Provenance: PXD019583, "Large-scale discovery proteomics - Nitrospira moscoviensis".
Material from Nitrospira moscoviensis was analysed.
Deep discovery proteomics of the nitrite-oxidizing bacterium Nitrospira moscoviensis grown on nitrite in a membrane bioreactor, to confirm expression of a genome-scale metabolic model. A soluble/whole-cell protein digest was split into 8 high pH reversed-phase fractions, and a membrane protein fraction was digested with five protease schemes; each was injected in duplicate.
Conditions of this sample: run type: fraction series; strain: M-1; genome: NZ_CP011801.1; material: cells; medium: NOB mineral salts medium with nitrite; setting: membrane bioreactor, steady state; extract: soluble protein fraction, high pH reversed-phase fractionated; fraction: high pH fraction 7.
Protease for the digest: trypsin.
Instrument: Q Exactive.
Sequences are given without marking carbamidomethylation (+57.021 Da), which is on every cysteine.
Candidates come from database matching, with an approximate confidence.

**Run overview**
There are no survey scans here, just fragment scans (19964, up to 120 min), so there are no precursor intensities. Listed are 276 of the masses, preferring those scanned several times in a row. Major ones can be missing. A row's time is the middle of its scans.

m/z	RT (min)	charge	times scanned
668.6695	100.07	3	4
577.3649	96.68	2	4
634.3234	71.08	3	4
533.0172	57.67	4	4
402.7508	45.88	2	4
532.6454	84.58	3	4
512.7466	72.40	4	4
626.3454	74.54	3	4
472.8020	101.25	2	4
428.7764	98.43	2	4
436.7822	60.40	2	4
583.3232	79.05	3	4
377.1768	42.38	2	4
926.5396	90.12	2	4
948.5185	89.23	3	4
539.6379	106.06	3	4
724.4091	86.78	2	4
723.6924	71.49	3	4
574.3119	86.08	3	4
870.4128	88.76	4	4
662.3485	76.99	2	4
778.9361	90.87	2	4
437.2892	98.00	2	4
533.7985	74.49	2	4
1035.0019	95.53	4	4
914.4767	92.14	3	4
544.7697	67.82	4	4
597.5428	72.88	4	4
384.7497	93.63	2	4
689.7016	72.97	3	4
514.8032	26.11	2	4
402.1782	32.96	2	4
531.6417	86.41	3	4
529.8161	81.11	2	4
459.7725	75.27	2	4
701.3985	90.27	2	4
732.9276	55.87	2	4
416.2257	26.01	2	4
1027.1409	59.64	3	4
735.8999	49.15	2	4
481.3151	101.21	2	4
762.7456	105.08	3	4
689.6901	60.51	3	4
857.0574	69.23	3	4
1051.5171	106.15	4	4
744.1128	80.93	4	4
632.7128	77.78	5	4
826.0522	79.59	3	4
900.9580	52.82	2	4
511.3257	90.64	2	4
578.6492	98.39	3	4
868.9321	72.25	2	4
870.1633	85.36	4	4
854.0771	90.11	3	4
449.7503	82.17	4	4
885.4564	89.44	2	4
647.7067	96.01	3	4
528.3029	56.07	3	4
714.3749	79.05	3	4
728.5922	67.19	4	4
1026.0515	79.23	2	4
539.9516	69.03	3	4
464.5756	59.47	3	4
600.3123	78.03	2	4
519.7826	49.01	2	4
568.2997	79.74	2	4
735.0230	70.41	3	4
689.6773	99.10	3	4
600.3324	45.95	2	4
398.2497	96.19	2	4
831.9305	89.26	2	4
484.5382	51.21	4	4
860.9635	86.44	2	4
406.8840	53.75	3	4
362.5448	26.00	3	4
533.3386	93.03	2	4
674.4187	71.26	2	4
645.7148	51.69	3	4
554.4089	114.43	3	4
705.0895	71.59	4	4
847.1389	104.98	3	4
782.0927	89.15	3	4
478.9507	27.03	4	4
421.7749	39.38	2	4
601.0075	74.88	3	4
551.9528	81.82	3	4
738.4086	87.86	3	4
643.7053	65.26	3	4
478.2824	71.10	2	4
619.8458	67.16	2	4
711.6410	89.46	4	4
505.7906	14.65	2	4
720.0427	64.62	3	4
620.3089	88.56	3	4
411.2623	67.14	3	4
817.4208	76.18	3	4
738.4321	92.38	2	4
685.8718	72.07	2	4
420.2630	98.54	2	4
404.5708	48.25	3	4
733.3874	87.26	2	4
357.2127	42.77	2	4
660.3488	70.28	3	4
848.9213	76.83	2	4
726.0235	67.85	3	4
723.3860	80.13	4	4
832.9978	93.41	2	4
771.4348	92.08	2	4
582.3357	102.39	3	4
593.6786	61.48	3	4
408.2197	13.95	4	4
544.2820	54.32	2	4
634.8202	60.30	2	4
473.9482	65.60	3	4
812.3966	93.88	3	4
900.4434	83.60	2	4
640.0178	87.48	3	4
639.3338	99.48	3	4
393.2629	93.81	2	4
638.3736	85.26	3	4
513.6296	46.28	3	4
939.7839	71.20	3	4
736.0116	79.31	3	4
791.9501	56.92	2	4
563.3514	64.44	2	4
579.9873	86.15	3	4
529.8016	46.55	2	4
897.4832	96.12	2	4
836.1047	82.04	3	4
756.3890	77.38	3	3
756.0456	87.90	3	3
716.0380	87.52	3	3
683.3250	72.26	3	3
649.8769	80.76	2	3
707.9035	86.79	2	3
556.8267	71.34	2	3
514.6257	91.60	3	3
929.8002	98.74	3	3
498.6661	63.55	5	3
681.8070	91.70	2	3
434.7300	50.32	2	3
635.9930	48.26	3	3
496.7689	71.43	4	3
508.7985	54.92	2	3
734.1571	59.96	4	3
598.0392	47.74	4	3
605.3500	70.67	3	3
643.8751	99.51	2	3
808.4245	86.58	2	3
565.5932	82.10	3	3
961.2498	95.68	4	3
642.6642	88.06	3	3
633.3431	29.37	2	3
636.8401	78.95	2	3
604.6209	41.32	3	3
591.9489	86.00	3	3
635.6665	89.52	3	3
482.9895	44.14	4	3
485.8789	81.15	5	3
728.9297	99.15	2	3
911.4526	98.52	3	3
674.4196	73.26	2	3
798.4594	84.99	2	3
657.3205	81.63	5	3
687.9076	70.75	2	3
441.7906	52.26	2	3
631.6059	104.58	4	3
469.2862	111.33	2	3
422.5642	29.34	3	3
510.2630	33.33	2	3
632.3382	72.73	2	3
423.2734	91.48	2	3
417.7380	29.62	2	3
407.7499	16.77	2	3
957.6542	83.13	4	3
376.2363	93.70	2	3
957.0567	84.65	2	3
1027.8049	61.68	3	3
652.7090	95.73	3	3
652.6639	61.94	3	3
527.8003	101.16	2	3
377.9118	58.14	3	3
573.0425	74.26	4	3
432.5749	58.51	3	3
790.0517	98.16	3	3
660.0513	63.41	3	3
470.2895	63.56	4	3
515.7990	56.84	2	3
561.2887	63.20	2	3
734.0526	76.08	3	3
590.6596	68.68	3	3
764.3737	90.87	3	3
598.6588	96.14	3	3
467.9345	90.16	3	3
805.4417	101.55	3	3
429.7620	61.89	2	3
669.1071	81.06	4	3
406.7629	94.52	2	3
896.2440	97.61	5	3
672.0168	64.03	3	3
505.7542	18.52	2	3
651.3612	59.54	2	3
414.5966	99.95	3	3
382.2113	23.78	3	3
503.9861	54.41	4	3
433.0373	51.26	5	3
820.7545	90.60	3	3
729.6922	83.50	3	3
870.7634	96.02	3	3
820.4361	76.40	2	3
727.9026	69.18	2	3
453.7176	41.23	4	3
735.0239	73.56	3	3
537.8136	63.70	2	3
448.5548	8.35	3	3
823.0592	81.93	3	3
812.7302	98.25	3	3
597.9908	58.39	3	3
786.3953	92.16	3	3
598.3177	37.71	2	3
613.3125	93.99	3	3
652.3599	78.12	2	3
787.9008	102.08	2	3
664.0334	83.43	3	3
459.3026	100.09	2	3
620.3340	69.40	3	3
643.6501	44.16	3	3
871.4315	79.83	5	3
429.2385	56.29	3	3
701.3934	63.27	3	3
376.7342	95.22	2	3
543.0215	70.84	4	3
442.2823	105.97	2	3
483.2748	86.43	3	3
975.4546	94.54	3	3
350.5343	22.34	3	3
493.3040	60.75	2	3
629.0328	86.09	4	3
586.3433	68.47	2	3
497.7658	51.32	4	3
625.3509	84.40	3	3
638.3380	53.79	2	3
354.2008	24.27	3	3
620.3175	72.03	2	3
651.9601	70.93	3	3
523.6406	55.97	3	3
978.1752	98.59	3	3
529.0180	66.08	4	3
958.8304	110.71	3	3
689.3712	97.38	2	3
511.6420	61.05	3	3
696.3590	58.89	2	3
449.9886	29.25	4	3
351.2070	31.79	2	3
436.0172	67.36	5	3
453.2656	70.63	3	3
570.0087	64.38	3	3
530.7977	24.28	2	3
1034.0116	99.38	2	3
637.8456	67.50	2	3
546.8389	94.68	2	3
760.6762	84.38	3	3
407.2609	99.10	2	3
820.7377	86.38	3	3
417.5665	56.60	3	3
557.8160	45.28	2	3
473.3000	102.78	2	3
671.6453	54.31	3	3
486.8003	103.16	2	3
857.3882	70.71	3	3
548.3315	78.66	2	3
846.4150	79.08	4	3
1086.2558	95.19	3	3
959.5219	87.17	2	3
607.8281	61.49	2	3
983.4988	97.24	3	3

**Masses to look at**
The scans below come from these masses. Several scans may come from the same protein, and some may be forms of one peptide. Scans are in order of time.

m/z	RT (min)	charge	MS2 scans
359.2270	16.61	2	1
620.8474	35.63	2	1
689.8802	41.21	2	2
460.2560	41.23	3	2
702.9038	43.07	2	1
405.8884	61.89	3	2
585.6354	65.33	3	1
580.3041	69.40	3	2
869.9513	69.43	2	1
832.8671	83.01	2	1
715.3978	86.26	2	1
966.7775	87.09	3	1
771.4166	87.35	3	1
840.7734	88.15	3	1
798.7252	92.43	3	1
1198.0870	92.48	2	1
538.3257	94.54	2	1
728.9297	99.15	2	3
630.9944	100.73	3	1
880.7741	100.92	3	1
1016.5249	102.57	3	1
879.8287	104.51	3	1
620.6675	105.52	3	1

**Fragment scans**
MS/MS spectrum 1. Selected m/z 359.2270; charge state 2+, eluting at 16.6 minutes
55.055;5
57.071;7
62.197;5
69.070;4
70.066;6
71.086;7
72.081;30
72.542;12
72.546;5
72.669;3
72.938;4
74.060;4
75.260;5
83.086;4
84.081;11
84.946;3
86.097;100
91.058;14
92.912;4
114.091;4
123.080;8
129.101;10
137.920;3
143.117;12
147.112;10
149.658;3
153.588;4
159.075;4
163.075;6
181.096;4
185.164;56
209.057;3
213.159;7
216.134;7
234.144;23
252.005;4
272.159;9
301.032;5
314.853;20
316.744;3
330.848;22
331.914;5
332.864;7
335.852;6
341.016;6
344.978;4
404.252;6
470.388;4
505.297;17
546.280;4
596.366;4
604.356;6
Sequences that fit:
- LVTGLSK | 98%
Protein: Transcriptional regulator, MarR family (NITMOv2_3818, A0A0K2GGW6)
Assigned peaks:
imm(V) 72.081
imm(T) 74.060
imm(K-NH3) 84.081
imm(L/I) 86.097
y1-H2O 129.101
y1 147.112
int. TG 159.075
a2 185.164
b2 213.159
y2-H2O 216.134
y2 234.144
int. TGL 272.159
y4 404.252
y5 505.297

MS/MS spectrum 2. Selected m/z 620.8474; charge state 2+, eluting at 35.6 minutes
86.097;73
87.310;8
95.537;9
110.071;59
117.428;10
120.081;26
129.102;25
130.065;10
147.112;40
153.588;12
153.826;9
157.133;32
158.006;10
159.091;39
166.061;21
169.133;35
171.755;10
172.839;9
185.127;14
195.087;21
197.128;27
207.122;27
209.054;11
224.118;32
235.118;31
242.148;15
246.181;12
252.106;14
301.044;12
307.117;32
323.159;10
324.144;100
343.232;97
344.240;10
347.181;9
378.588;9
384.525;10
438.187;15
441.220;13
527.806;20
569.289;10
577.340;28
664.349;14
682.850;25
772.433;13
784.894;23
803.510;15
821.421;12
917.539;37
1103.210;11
Sequences that fit:
- WHNLLPHPVK | 99%
Protein: EfeO-type cupredoxin-like domain-containing protein (NITMOv2_4044, A0A0K2GHJ8)
Assigned peaks:
imm(L/I) 86.097
imm(H) 110.071
y1-H2O 129.102
y1 147.112
imm(W) 159.091
int. PV-CO 169.133
int. PV 197.128
int. PH-CO 207.122
int. PH 235.118
y2 246.181
int. HN 252.106
b2 324.144
y3 343.232
b3 438.187
b7-NH3 2+ 441.220
y9 2+ 527.806
y5 577.340
b5 664.349
y7 803.510
y8 917.539

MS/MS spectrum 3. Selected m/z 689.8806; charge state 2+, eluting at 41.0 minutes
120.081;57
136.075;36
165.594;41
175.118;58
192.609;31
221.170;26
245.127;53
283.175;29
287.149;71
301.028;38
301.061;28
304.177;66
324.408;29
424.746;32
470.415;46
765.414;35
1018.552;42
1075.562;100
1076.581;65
Sequences that fit:
- FRGPGVVYIQSR | 90%
Protein: TIGR00266 family protein (NITMOv2_4561, A0A0K2GJ25)
Assigned peaks:
imm(F) 120.081
imm(Y) 136.075
y1 175.118
y2-NH3 245.127
b2-NH3 287.149
b2 304.177
y6 765.414
y9 1018.552

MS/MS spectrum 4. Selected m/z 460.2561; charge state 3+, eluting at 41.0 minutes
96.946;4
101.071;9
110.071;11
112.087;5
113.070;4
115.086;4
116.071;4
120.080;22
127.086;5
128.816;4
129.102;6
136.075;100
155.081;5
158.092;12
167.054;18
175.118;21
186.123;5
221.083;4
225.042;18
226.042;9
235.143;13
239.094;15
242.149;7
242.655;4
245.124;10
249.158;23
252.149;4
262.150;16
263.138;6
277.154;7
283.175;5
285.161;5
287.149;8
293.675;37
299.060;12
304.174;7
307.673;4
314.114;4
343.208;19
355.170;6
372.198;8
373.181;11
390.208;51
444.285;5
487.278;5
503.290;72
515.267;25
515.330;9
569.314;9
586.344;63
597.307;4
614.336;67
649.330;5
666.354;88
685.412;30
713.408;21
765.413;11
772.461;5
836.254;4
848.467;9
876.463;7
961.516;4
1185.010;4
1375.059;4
Same neutral mass as scan 3, in a different charge state and at about the same time. Shared peaks include that scan's b2, y1 and y6.
Sequences that fit:
- FRGPGVVYIQSR | 99%
Protein: TIGR00266 family protein (NITMOv2_4561, A0A0K2GJ25)
Assigned peaks:
imm(Q) 101.071
imm(R-NH3) 112.087
imm(F) 120.080
int. GP-CO 127.086
imm(Y) 136.075
int. GP 155.081
y1-NH3 158.092
y1 175.118
int. VY-CO 235.143
int. IQ 242.149
y2-NH3 245.124
int. YI-CO 249.158
y4 2+ 252.149
y2 262.150
int. VY 263.138
int. YI 277.154
b2-NH3 287.149
b2 304.174
b6 2+ 307.673
y3-H2O 372.198
y3-NH3 373.181
y3 390.208
a5 487.278
y4 503.290
b5 515.267
a6 586.344
b6-NH3 597.307
b6 614.336
y5-NH3 649.330
y5 666.354
a7 685.412
b7 713.408
y6 765.413
b8 876.463

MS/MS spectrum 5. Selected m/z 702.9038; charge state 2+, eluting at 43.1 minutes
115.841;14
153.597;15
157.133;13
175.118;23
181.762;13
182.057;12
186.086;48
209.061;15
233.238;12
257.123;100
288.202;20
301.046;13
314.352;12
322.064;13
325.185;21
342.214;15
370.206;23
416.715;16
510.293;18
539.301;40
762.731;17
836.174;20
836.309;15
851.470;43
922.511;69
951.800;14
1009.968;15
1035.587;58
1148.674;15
Sequences that fit:
- ANALLAAQLHGVAR | 99%
Protein: Phosphoglucomutase (pgm, A0A0K2GD12)
Assigned peaks:
y1 175.118
b2 186.086
b3 257.123
a4 342.214
b4 370.206
y5 539.301
y8 851.470
y9 922.511
y10 1035.587
y11 1148.674

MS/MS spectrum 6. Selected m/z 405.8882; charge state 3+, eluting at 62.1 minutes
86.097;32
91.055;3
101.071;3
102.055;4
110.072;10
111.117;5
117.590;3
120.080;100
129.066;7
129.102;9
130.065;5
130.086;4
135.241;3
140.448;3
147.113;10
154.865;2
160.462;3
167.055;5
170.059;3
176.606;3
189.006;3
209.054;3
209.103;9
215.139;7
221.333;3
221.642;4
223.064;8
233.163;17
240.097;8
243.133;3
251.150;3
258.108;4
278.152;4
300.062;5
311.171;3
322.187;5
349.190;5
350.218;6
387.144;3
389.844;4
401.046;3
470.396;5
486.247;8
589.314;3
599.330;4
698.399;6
Sequences that fit:
- FLEQVLHAMK | 99%
Protein: Putative HTH-type transcriptional regulator, rrf2 family (NITMOv2_0333, A0A0K2G719)
Assigned peaks:
imm(L/I) 86.097
imm(Q) 101.071
imm(E) 102.055
imm(H) 110.072
imm(F) 120.080
y1-H2O 129.102
y1-NH3 130.086
y1 147.113
int. HA 209.103
int. LE-CO 215.139
a2 233.163
int. EQ-H2O 240.097
int. LE 243.133
int. LH 251.150
int. EQ 258.108
y2 278.152
int. LHA 322.187
y3 349.190
int. VLH 350.218
y4 486.247
y5 599.330
y6 698.399

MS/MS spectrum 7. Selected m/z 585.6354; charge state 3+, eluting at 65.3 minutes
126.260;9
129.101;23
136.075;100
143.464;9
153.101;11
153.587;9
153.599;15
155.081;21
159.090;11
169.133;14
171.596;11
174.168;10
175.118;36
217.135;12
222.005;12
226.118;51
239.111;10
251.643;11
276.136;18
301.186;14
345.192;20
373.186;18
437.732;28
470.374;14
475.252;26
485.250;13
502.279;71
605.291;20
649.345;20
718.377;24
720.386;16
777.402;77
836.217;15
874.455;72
Sequences that fit:
- M(ox)KSEILYPGAFPMVR | 99%
Protein: TIGR00266 family protein (NITMOv2_4561, A0A0K2GJ25)
Assigned peaks:
imm(Y) 136.075
int. PG 155.081
y1 175.118
int. PGA 226.118
y4 2+ 251.643
b2 276.136
int. PGAF 373.186
y8 2+ 437.732
y4-NH3 485.250
y4 502.279
b5 605.291
y5 649.345
b6 718.377
y6 720.386
y7 777.402
y8 874.455

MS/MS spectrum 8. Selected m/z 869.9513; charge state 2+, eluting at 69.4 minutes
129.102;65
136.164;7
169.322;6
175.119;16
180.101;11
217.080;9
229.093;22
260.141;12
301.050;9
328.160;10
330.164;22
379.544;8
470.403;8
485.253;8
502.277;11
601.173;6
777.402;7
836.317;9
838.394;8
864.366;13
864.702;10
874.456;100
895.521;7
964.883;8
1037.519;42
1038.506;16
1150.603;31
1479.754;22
Relative to scan 7, the neutral mass is about 16.00 Da lighter. Recurring here: that scan's y1, y4, y7 and y8. Shifted by that mass: scan 7's b2 to 260.141.
Sequences that fit:
- MKSEILYPGAFPMVR | 99%
Protein: TIGR00266 family protein (NITMOv2_4561, A0A0K2GJ25)
Assigned peaks:
y1 175.119
int. SE 217.080
b2 260.141
int. SEI 330.164
y4-NH3 485.253
y4 502.277
y7 777.402
y8 874.456
y9 1037.519
y10 1150.603
y13 1479.754

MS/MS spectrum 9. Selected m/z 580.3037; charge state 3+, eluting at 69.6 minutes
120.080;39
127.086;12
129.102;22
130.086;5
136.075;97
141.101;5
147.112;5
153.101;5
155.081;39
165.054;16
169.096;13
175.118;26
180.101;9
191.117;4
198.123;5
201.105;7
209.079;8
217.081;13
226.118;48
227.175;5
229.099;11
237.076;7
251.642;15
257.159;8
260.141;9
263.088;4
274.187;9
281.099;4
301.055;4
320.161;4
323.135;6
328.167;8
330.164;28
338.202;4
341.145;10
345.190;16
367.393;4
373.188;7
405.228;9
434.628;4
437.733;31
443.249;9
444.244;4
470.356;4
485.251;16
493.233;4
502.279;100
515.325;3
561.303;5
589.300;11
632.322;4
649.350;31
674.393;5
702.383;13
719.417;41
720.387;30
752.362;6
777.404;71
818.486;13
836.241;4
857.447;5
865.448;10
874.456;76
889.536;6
The same neutral mass as scan 8, in a different charge state and at about the same time. Shared peaks include scan 8's b2, y1, y4, y7 and y8.
Sequences that fit:
- MKSEILYPGAFPMVR | 99%
Protein: TIGR00266 family protein (NITMOv2_4561, A0A0K2GJ25)
Assigned peaks:
imm(F) 120.080
int. PG-CO 127.086
imm(Y) 136.075
int. PG 155.081
y1 175.118
int. PM-CO 201.105
int. SE 217.081
int. PGA 226.118
int. IL 227.175
int. PM 229.099
y4 2+ 251.642
y2-NH3 257.159
b2 260.141
y2 274.187
int. PMV 328.167
int. SEI 330.164
int. PGAF 373.188
y3 405.228
y8 2+ 437.733
int. SEIL 443.249
y4-NH3 485.251
y4 502.279
a5 561.303
b5 589.300
y5-NH3 632.322
y5 649.350
a6 674.393
b6 702.383
y6 720.387
y7 777.404
b7 865.448
y8 874.456

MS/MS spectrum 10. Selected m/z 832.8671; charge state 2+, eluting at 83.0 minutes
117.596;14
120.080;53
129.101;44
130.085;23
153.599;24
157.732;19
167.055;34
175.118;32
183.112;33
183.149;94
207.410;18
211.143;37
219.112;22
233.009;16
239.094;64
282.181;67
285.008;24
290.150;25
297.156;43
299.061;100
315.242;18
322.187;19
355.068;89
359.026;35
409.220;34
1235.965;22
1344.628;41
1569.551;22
Sequences that fit: no peptide assigned

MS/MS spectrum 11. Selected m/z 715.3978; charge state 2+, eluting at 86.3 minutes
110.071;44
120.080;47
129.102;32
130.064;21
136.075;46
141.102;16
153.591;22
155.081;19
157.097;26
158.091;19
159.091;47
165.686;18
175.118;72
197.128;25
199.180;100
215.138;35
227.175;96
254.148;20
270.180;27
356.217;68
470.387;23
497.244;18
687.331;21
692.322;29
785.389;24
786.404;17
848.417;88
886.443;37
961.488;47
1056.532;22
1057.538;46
Sequences that fit: no reliable match

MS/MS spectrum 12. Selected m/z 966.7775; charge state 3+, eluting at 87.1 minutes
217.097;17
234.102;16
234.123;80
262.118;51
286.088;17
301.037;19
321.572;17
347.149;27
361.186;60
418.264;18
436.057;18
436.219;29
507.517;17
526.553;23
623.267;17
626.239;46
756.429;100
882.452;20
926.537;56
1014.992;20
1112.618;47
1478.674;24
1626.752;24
Sequences that fit:
- NFVYEICGCKPTWTMQSYVDTAVK at M+1 | 60%
Protein: GMP synthase [glutamine-hydrolyzing] (guaA, A0A0K2GB03), if the peptide is right
Assigned peaks:
a2 234.123
b2 262.118
b3 361.186
y4 418.264
y8 882.452

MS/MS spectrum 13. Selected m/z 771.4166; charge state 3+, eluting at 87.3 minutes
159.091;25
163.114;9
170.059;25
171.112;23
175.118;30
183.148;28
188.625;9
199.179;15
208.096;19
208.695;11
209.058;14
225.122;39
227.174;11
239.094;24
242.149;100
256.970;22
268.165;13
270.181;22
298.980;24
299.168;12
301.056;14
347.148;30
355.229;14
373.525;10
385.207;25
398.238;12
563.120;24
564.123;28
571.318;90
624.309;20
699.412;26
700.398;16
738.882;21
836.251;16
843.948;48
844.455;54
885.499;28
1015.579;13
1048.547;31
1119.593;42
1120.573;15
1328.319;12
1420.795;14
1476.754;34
Sequences that fit:
- LQLGVDPLGGSGVAYWKPIADR | 90%
Protein: Phosphoglucomutase (pgm, A0A0K2GD12)
Assigned peaks:
imm(W) 159.091
int. LG 171.112
y1 175.118
b2-NH3 225.122
b2 242.149
int. PLG 268.165
int. LGV 270.181
int. QLG 299.168
b3 355.229
int. LGVD 385.207
int. QLGV 398.238
y5 571.318
y6 699.412
y14 2+ 738.882
y16 2+ 843.948
y16 2+ isotope 844.455
y7 885.499
y8 1048.547
y9 1119.593
y14 1476.754

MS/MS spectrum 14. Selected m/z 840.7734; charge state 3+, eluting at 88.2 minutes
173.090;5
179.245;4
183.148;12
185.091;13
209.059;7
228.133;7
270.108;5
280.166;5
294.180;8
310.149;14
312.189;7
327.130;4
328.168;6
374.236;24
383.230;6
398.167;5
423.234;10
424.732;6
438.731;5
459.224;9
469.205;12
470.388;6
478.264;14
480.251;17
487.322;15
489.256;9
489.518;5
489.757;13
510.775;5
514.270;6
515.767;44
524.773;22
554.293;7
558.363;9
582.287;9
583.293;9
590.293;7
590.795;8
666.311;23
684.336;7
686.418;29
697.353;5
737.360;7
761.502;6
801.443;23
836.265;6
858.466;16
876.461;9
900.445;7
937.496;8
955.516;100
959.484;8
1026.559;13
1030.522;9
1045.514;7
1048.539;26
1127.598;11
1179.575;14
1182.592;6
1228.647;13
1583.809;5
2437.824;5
Sequences that fit:
- ATHLAGDPITAMLTTAPGN(deam)GAAIGGLK | 99%
Protein: Phosphoglucomutase (pgm, A0A0K2GD12)
Assigned peaks:
b2 173.090
int. IGG 228.133
int. GDP 270.108
int. PIT-H2O 294.180
b3 310.149
int. PIT 312.189
int. PGN(deam)G 327.130
y4 374.236
int. PITA 383.230
int. PGN(deam)GA 398.167
b4 423.234
b9 2+ 438.731
int. PGN(deam)GAA 469.205
y11 2+ 478.264
b10-H2O 2+ 480.251
y5 487.322
b10 2+ 489.256
int. PITAM 514.270
b11-H2O 2+ 515.767
b11 2+ 524.773
y6 558.363
b12 2+ 590.293
b12 2+ isotope 590.795
b7 666.311
y8 686.418
b14 2+ 697.353
y9 801.443
y10 858.466
b9 876.461
y11 955.516
b10-H2O 959.484
y12 1026.559
b11-H2O 1030.522
b11 1048.539
y13 1127.598
b12 1179.575
y14 1228.647

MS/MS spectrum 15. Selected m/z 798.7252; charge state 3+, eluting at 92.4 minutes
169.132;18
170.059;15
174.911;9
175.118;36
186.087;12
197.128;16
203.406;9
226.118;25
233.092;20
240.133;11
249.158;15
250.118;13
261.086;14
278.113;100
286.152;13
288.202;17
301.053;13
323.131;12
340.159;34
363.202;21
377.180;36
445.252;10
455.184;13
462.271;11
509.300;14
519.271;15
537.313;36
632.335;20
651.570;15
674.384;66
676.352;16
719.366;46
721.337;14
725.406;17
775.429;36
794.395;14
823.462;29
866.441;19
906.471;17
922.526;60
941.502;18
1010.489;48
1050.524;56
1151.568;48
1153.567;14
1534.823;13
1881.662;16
Sequences that fit:
- YNVWLDPQNLTGSMTPTSTIR | 99%
Protein: EfeO-type cupredoxin-like domain-containing protein (NITMOv2_4044, A0A0K2GHJ8)
Assigned peaks:
y1 175.118
a2 250.118
b2-NH3 261.086
b2 278.113
y2 288.202
int. PQN 340.159
b3 377.180
int. DPQN 455.184
y6 674.384
y7 775.429
y8 906.471
y10 1050.524
y11 1151.568

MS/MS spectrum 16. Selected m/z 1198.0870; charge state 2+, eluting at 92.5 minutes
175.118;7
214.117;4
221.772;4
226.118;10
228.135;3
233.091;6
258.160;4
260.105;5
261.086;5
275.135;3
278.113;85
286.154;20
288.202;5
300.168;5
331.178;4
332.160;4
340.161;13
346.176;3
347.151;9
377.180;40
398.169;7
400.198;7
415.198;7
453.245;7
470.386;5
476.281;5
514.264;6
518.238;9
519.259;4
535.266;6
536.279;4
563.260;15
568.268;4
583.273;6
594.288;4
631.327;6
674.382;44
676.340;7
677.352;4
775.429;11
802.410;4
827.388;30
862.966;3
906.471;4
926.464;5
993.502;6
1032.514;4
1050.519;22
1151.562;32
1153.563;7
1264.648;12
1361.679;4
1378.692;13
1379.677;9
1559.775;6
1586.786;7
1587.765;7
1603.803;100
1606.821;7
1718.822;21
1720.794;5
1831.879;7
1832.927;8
Sequences that fit:
- YNVWLDPQNLTGSMTPTSTIR at M+1 | 99%
Protein: EfeO-type cupredoxin-like domain-containing protein (NITMOv2_4044, A0A0K2GHJ8)
Assigned peaks:
y1 175.118
int. NV 214.117
int. PQ 226.118
int. NL 228.135
int. VW-CO 258.160
b2-H2O 260.105
b2-NH3 261.086
b2 278.113
int. VW 286.154
y2 288.202
int. WL 300.168
int. PQN 340.161
b3 377.180
int. NVW 400.198
int. WLD 415.198
int. PQNL 453.245
y4 476.281
int. VWLD 514.264
a4 535.266
b4 563.260
y6 674.382
b5 676.340
y7 775.429
y15 2+ 802.410
y8 906.471
y9 993.502
y10-H2O 1032.514
y10 1050.519
y11 1151.562
y12 1264.648
y13-NH3 1361.679
y13 1378.692
y15-NH3 1586.786
y15 1603.803
y16 1718.822
b15 1720.794

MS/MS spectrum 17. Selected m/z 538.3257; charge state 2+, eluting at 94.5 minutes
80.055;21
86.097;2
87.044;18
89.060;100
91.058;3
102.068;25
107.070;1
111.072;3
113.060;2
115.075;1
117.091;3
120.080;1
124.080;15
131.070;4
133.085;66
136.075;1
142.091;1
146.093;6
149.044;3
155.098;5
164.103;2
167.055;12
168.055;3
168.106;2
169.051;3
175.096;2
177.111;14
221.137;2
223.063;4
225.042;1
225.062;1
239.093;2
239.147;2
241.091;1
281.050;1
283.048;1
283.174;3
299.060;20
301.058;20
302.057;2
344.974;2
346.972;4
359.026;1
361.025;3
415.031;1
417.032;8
Sequences that fit: none found

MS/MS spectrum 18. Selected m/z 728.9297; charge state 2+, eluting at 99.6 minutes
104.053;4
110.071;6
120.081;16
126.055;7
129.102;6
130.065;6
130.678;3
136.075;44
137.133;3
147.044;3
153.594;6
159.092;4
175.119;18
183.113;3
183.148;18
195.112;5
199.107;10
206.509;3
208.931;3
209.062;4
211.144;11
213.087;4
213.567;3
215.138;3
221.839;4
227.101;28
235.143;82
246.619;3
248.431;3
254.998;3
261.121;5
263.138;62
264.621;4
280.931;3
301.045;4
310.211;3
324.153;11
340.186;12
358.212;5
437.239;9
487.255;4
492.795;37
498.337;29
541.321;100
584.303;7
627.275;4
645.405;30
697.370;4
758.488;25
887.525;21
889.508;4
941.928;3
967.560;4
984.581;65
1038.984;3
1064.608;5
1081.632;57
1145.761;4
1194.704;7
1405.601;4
Sequences that fit:
- YVLPPEIFPILR | 99%
Protein: UTP--glucose-1-phosphate uridylyltransferase (galU, A0A0K2GG59)
Assigned peaks:
imm(F) 120.081
imm(Y) 136.075
y1 175.119
int. LP-CO 183.148
int. PP 195.112
int. PE-CO 199.107
int. LP 211.144
int. PE 227.101
a2 235.143
b2 263.138
int. VLP 310.211
int. PPE 324.153
int. PEI 340.186
b3-H2O 358.212
int. LPPE 437.239
int. PEIF 487.255
y8 2+ 492.795
y4 498.337
y9 2+ 541.321
int. PPEIF 584.303
y5 645.405
y6 758.488
y7 887.525
y8-NH3 967.560
y8 984.581
y9-NH3 1064.608
y9 1081.632

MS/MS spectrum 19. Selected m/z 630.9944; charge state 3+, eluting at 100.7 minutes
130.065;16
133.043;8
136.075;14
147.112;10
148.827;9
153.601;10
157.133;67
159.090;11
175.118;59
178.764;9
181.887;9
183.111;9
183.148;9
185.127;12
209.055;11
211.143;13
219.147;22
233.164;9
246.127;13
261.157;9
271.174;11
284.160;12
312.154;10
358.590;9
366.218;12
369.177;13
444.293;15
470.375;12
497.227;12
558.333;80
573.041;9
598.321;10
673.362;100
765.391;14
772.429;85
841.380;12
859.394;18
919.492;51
Sequences that fit:
- AIGDQLTCLFVDNGVLR | 99%
Protein: GMP synthase [glutamine-hydrolyzing] (guaA, A0A0K2GB03)
Assigned peaks:
imm(C(cam)) 133.043
a2 157.133
y1 175.118
b2 185.127
int. LF-CO 233.164
int. LF 261.157
y2-NH3 271.174
y4 444.293
y5 558.333
b6 598.321
y6 673.362
y7 772.429
b8-H2O 841.380
b8 859.394
y8 919.492

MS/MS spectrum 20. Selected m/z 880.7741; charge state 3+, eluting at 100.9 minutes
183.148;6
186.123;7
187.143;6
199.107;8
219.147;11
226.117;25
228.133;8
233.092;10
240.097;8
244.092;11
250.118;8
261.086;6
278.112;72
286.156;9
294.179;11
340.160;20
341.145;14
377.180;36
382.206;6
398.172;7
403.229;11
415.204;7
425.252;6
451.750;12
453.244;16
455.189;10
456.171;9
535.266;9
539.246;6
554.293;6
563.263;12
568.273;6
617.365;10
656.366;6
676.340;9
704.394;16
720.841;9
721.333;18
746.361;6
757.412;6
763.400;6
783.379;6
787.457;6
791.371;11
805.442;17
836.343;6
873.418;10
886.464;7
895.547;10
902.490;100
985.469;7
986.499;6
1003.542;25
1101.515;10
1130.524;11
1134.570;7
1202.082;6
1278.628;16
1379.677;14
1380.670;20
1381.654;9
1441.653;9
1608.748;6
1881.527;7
Sequences that fit:
- YNVWLDP(ox)QNLTGSMTPTSTIRID at M+2 | 70%
- YNVWLDPQNLTGSM(ox)TPTSTIRID at M+2 | 20%
Protein: EfeO-type cupredoxin-like domain-containing protein (NITMOv2_4044, A0A0K2GHJ8)
Assigned peaks under the best match:
int. TP 199.107
int. NL 228.133
a2 250.118
b2-NH3 261.086
b2 278.112
int. VW 286.156
b3 377.180
y3 403.229
y8 2+ 451.750
a4 535.266
b4 563.263
y5 617.365
int. PTSTIR 656.366
b5 676.340
y6 704.394
b6 791.371
y7 805.442
y8 902.490
y9-NH3 986.499
y9 1003.542
y10 1134.570
y12 1278.628
y13 1379.677
y13 isotope 1380.670

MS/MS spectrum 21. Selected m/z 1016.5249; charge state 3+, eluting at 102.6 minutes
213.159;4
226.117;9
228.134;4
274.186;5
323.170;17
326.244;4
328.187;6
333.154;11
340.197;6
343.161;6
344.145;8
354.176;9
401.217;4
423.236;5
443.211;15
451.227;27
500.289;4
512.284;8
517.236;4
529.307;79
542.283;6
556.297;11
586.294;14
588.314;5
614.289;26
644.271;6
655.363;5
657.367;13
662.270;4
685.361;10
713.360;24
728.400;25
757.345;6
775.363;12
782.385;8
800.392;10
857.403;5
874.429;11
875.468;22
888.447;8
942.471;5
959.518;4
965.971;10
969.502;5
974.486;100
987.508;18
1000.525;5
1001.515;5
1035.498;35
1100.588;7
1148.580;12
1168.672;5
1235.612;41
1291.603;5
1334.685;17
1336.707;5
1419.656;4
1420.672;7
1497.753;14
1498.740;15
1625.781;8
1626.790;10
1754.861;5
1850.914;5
Sequences that fit:
- FGQVDDLVLIPPQQYVSLCFAQPGTVR | 99%
Protein: EfeO-type cupredoxin-like domain-containing protein (NITMOv2_4044, A0A0K2GHJ8)
Assigned peaks:
int. LV 213.159
int. PQ 226.117
int. QV 228.134
y2 274.186
int. PPQ 323.170
int. LVL 326.244
int. DLV 328.187
b3 333.154
int. QVD 343.161
int. DDL 344.145
int. PQQ 354.176
int. VDDL 443.211
int. PPQQ 451.227
y5-NH3 512.284
int. PQQY 517.236
y5 529.307
int. PPQQY 614.289
b6-H2O 644.271
y6 657.367
b6 662.270
int. PPQQYV 713.360
y7 728.400
b7-H2O 757.345
b7 775.363
b8-NH3 857.403
b8 874.429
y8 875.468
a9 959.518
y17-NH3 2+ 965.971
b9-H2O 969.502
y17 2+ 974.486
b9 987.508
y9 1035.498
b10 1100.588
y10 1148.580
y11 1235.612
y12 1334.685
y13 1497.753
y16 1850.914

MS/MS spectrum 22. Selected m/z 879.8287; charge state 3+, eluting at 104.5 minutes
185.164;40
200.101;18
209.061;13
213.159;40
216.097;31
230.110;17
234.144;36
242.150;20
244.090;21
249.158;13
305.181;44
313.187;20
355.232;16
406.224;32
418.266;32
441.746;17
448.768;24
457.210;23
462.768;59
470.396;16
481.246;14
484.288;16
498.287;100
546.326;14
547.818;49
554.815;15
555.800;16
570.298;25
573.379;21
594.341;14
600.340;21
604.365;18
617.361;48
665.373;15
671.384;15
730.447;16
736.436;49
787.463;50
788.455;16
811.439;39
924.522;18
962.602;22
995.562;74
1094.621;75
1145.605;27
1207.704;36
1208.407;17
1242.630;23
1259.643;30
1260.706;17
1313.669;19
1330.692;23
Sequences that fit:
- GRQDILQLAVLVANTEQGIAQLASK at M+1 | 99%
Protein: Chromosome partition protein Smc (smc, A0A0K2G869)
Assigned peaks:
int. VL-CO 185.164
int. AQ 200.101
int. VL 213.159
int. NT 216.097
y2 234.144
int. LQ 242.150
int. QD 244.090
y3 305.181
int. QLA 313.187
int. ILQ 355.232
b7 2+ 406.224
y4 418.266
b4 457.210
b8 2+ 462.768
b9 2+ 498.287
y5 546.326
b10 2+ 547.818
b5 570.298
y6-NH3 600.340
b11 2+ 604.365
y6 617.361
b6-H2O 665.373
y7 730.447
y8 787.463
b15-NH3 2+ 788.455
b7 811.439
b8 924.522
b9 995.562
b10 1094.621
y11 1145.605
b11 1207.704
y12-NH3 1242.630
y12 1259.643
y13-NH3 1313.669
y13 1330.692

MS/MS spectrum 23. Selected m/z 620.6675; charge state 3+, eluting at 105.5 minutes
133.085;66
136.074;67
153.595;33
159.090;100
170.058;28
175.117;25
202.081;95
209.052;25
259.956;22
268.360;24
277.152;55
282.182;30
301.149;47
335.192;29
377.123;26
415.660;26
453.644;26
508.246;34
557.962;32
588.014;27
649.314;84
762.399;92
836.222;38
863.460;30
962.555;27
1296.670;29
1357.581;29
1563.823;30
Sequences that fit:
- SNVVDAILWVLGEQSTK at M+1 | 90%
Protein: Chromosome partition protein Smc (smc, A0A0K2G869)
Assigned peaks:
imm(W) 159.090
b2 202.081
b3 301.149
y3 335.192
y6 649.314
y7 762.399

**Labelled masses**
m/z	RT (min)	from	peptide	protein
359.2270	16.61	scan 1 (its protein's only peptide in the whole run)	LVTGLSK	Transcriptional regulator, MarR family (A0A0K2GGW6) (rests on one peptide)
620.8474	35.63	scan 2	WHNLLPHPVK	EfeO-type cupredoxin-like domain-containing protein (A0A0K2GHJ8)
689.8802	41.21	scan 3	FRGPGVVYIQSR	TIGR00266 family protein (A0A0K2GJ25)
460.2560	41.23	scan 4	FRGPGVVYIQSR	TIGR00266 family protein (A0A0K2GJ25)
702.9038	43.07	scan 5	ANALLAAQLHGVAR	pgm
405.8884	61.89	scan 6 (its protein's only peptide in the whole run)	FLEQVLHAMK	Putative HTH-type transcriptional regulator, rrf2 family (A0A0K2G719) (rests on one peptide)
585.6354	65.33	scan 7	M(ox)KSEILYPGAFPMVR	TIGR00266 family protein (A0A0K2GJ25)
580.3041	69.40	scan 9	MKSEILYPGAFPMVR	TIGR00266 family protein (A0A0K2GJ25)
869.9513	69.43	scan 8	MKSEILYPGAFPMVR	TIGR00266 family protein (A0A0K2GJ25)
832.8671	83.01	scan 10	unknown	-
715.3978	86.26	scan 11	unknown	-
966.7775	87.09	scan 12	NFVYEICGCKPTWTMQSYVDTAVK at M+1 (uncertain)	guaA, if the peptide is right
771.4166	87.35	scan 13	LQLGVDPLGGSGVAYWKPIADR	pgm
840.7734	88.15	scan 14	ATHLAGDPITAMLTTAPGN(deam)GAAIGGLK	pgm
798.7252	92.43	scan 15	YNVWLDPQNLTGSMTPTSTIR	EfeO-type cupredoxin-like domain-containing protein (A0A0K2GHJ8)
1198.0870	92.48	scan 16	YNVWLDPQNLTGSMTPTSTIR at M+1	EfeO-type cupredoxin-like domain-containing protein (A0A0K2GHJ8)
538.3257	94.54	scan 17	unknown	-
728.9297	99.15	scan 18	YVLPPEIFPILR	galU
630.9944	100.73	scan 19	AIGDQLTCLFVDNGVLR	guaA
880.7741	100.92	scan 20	YNVWLDP(ox)QNLTGSMTPTSTIRID at M+2 (site uncertain)	EfeO-type cupredoxin-like domain-containing protein (A0A0K2GHJ8)
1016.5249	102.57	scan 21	FGQVDDLVLIPPQQYVSLCFAQPGTVR	EfeO-type cupredoxin-like domain-containing protein (A0A0K2GHJ8)
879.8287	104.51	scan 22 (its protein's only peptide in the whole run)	GRQDILQLAVLVANTEQGIAQLASK at M+1	smc (rests on one peptide)
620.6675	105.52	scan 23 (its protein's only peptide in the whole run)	SNVVDAILWVLGEQSTK at M+1	smc (rests on one peptide)

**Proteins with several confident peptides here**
- Scans 2, 15, 16, 20 and 21: 4 peptides of EfeO-type cupredoxin-like domain-containing protein (NITMOv2_4044, A0A0K2GHJ8). These scans cover residues 57-66 and 87-136 of its 136 residues.
- Scans 3, 4, 7, 8 and 9: 2 peptides of TIGR00266 family protein (NITMOv2_4561, A0A0K2GJ25). These scans cover residues 1-15 and 199-210 of its 227 residues.
- Scans 5, 13 and 14: 3 peptides of Phosphoglucomutase (pgm, A0A0K2GD12). These scans cover residues 177-190, 229-250 and 471-497 of its 547 residues.
- Scans 22 and 23: 2 peptides of Chromosome partition protein Smc (smc, A0A0K2G869). These scans cover residues 37-53 and 395-419 of its 1228 residues.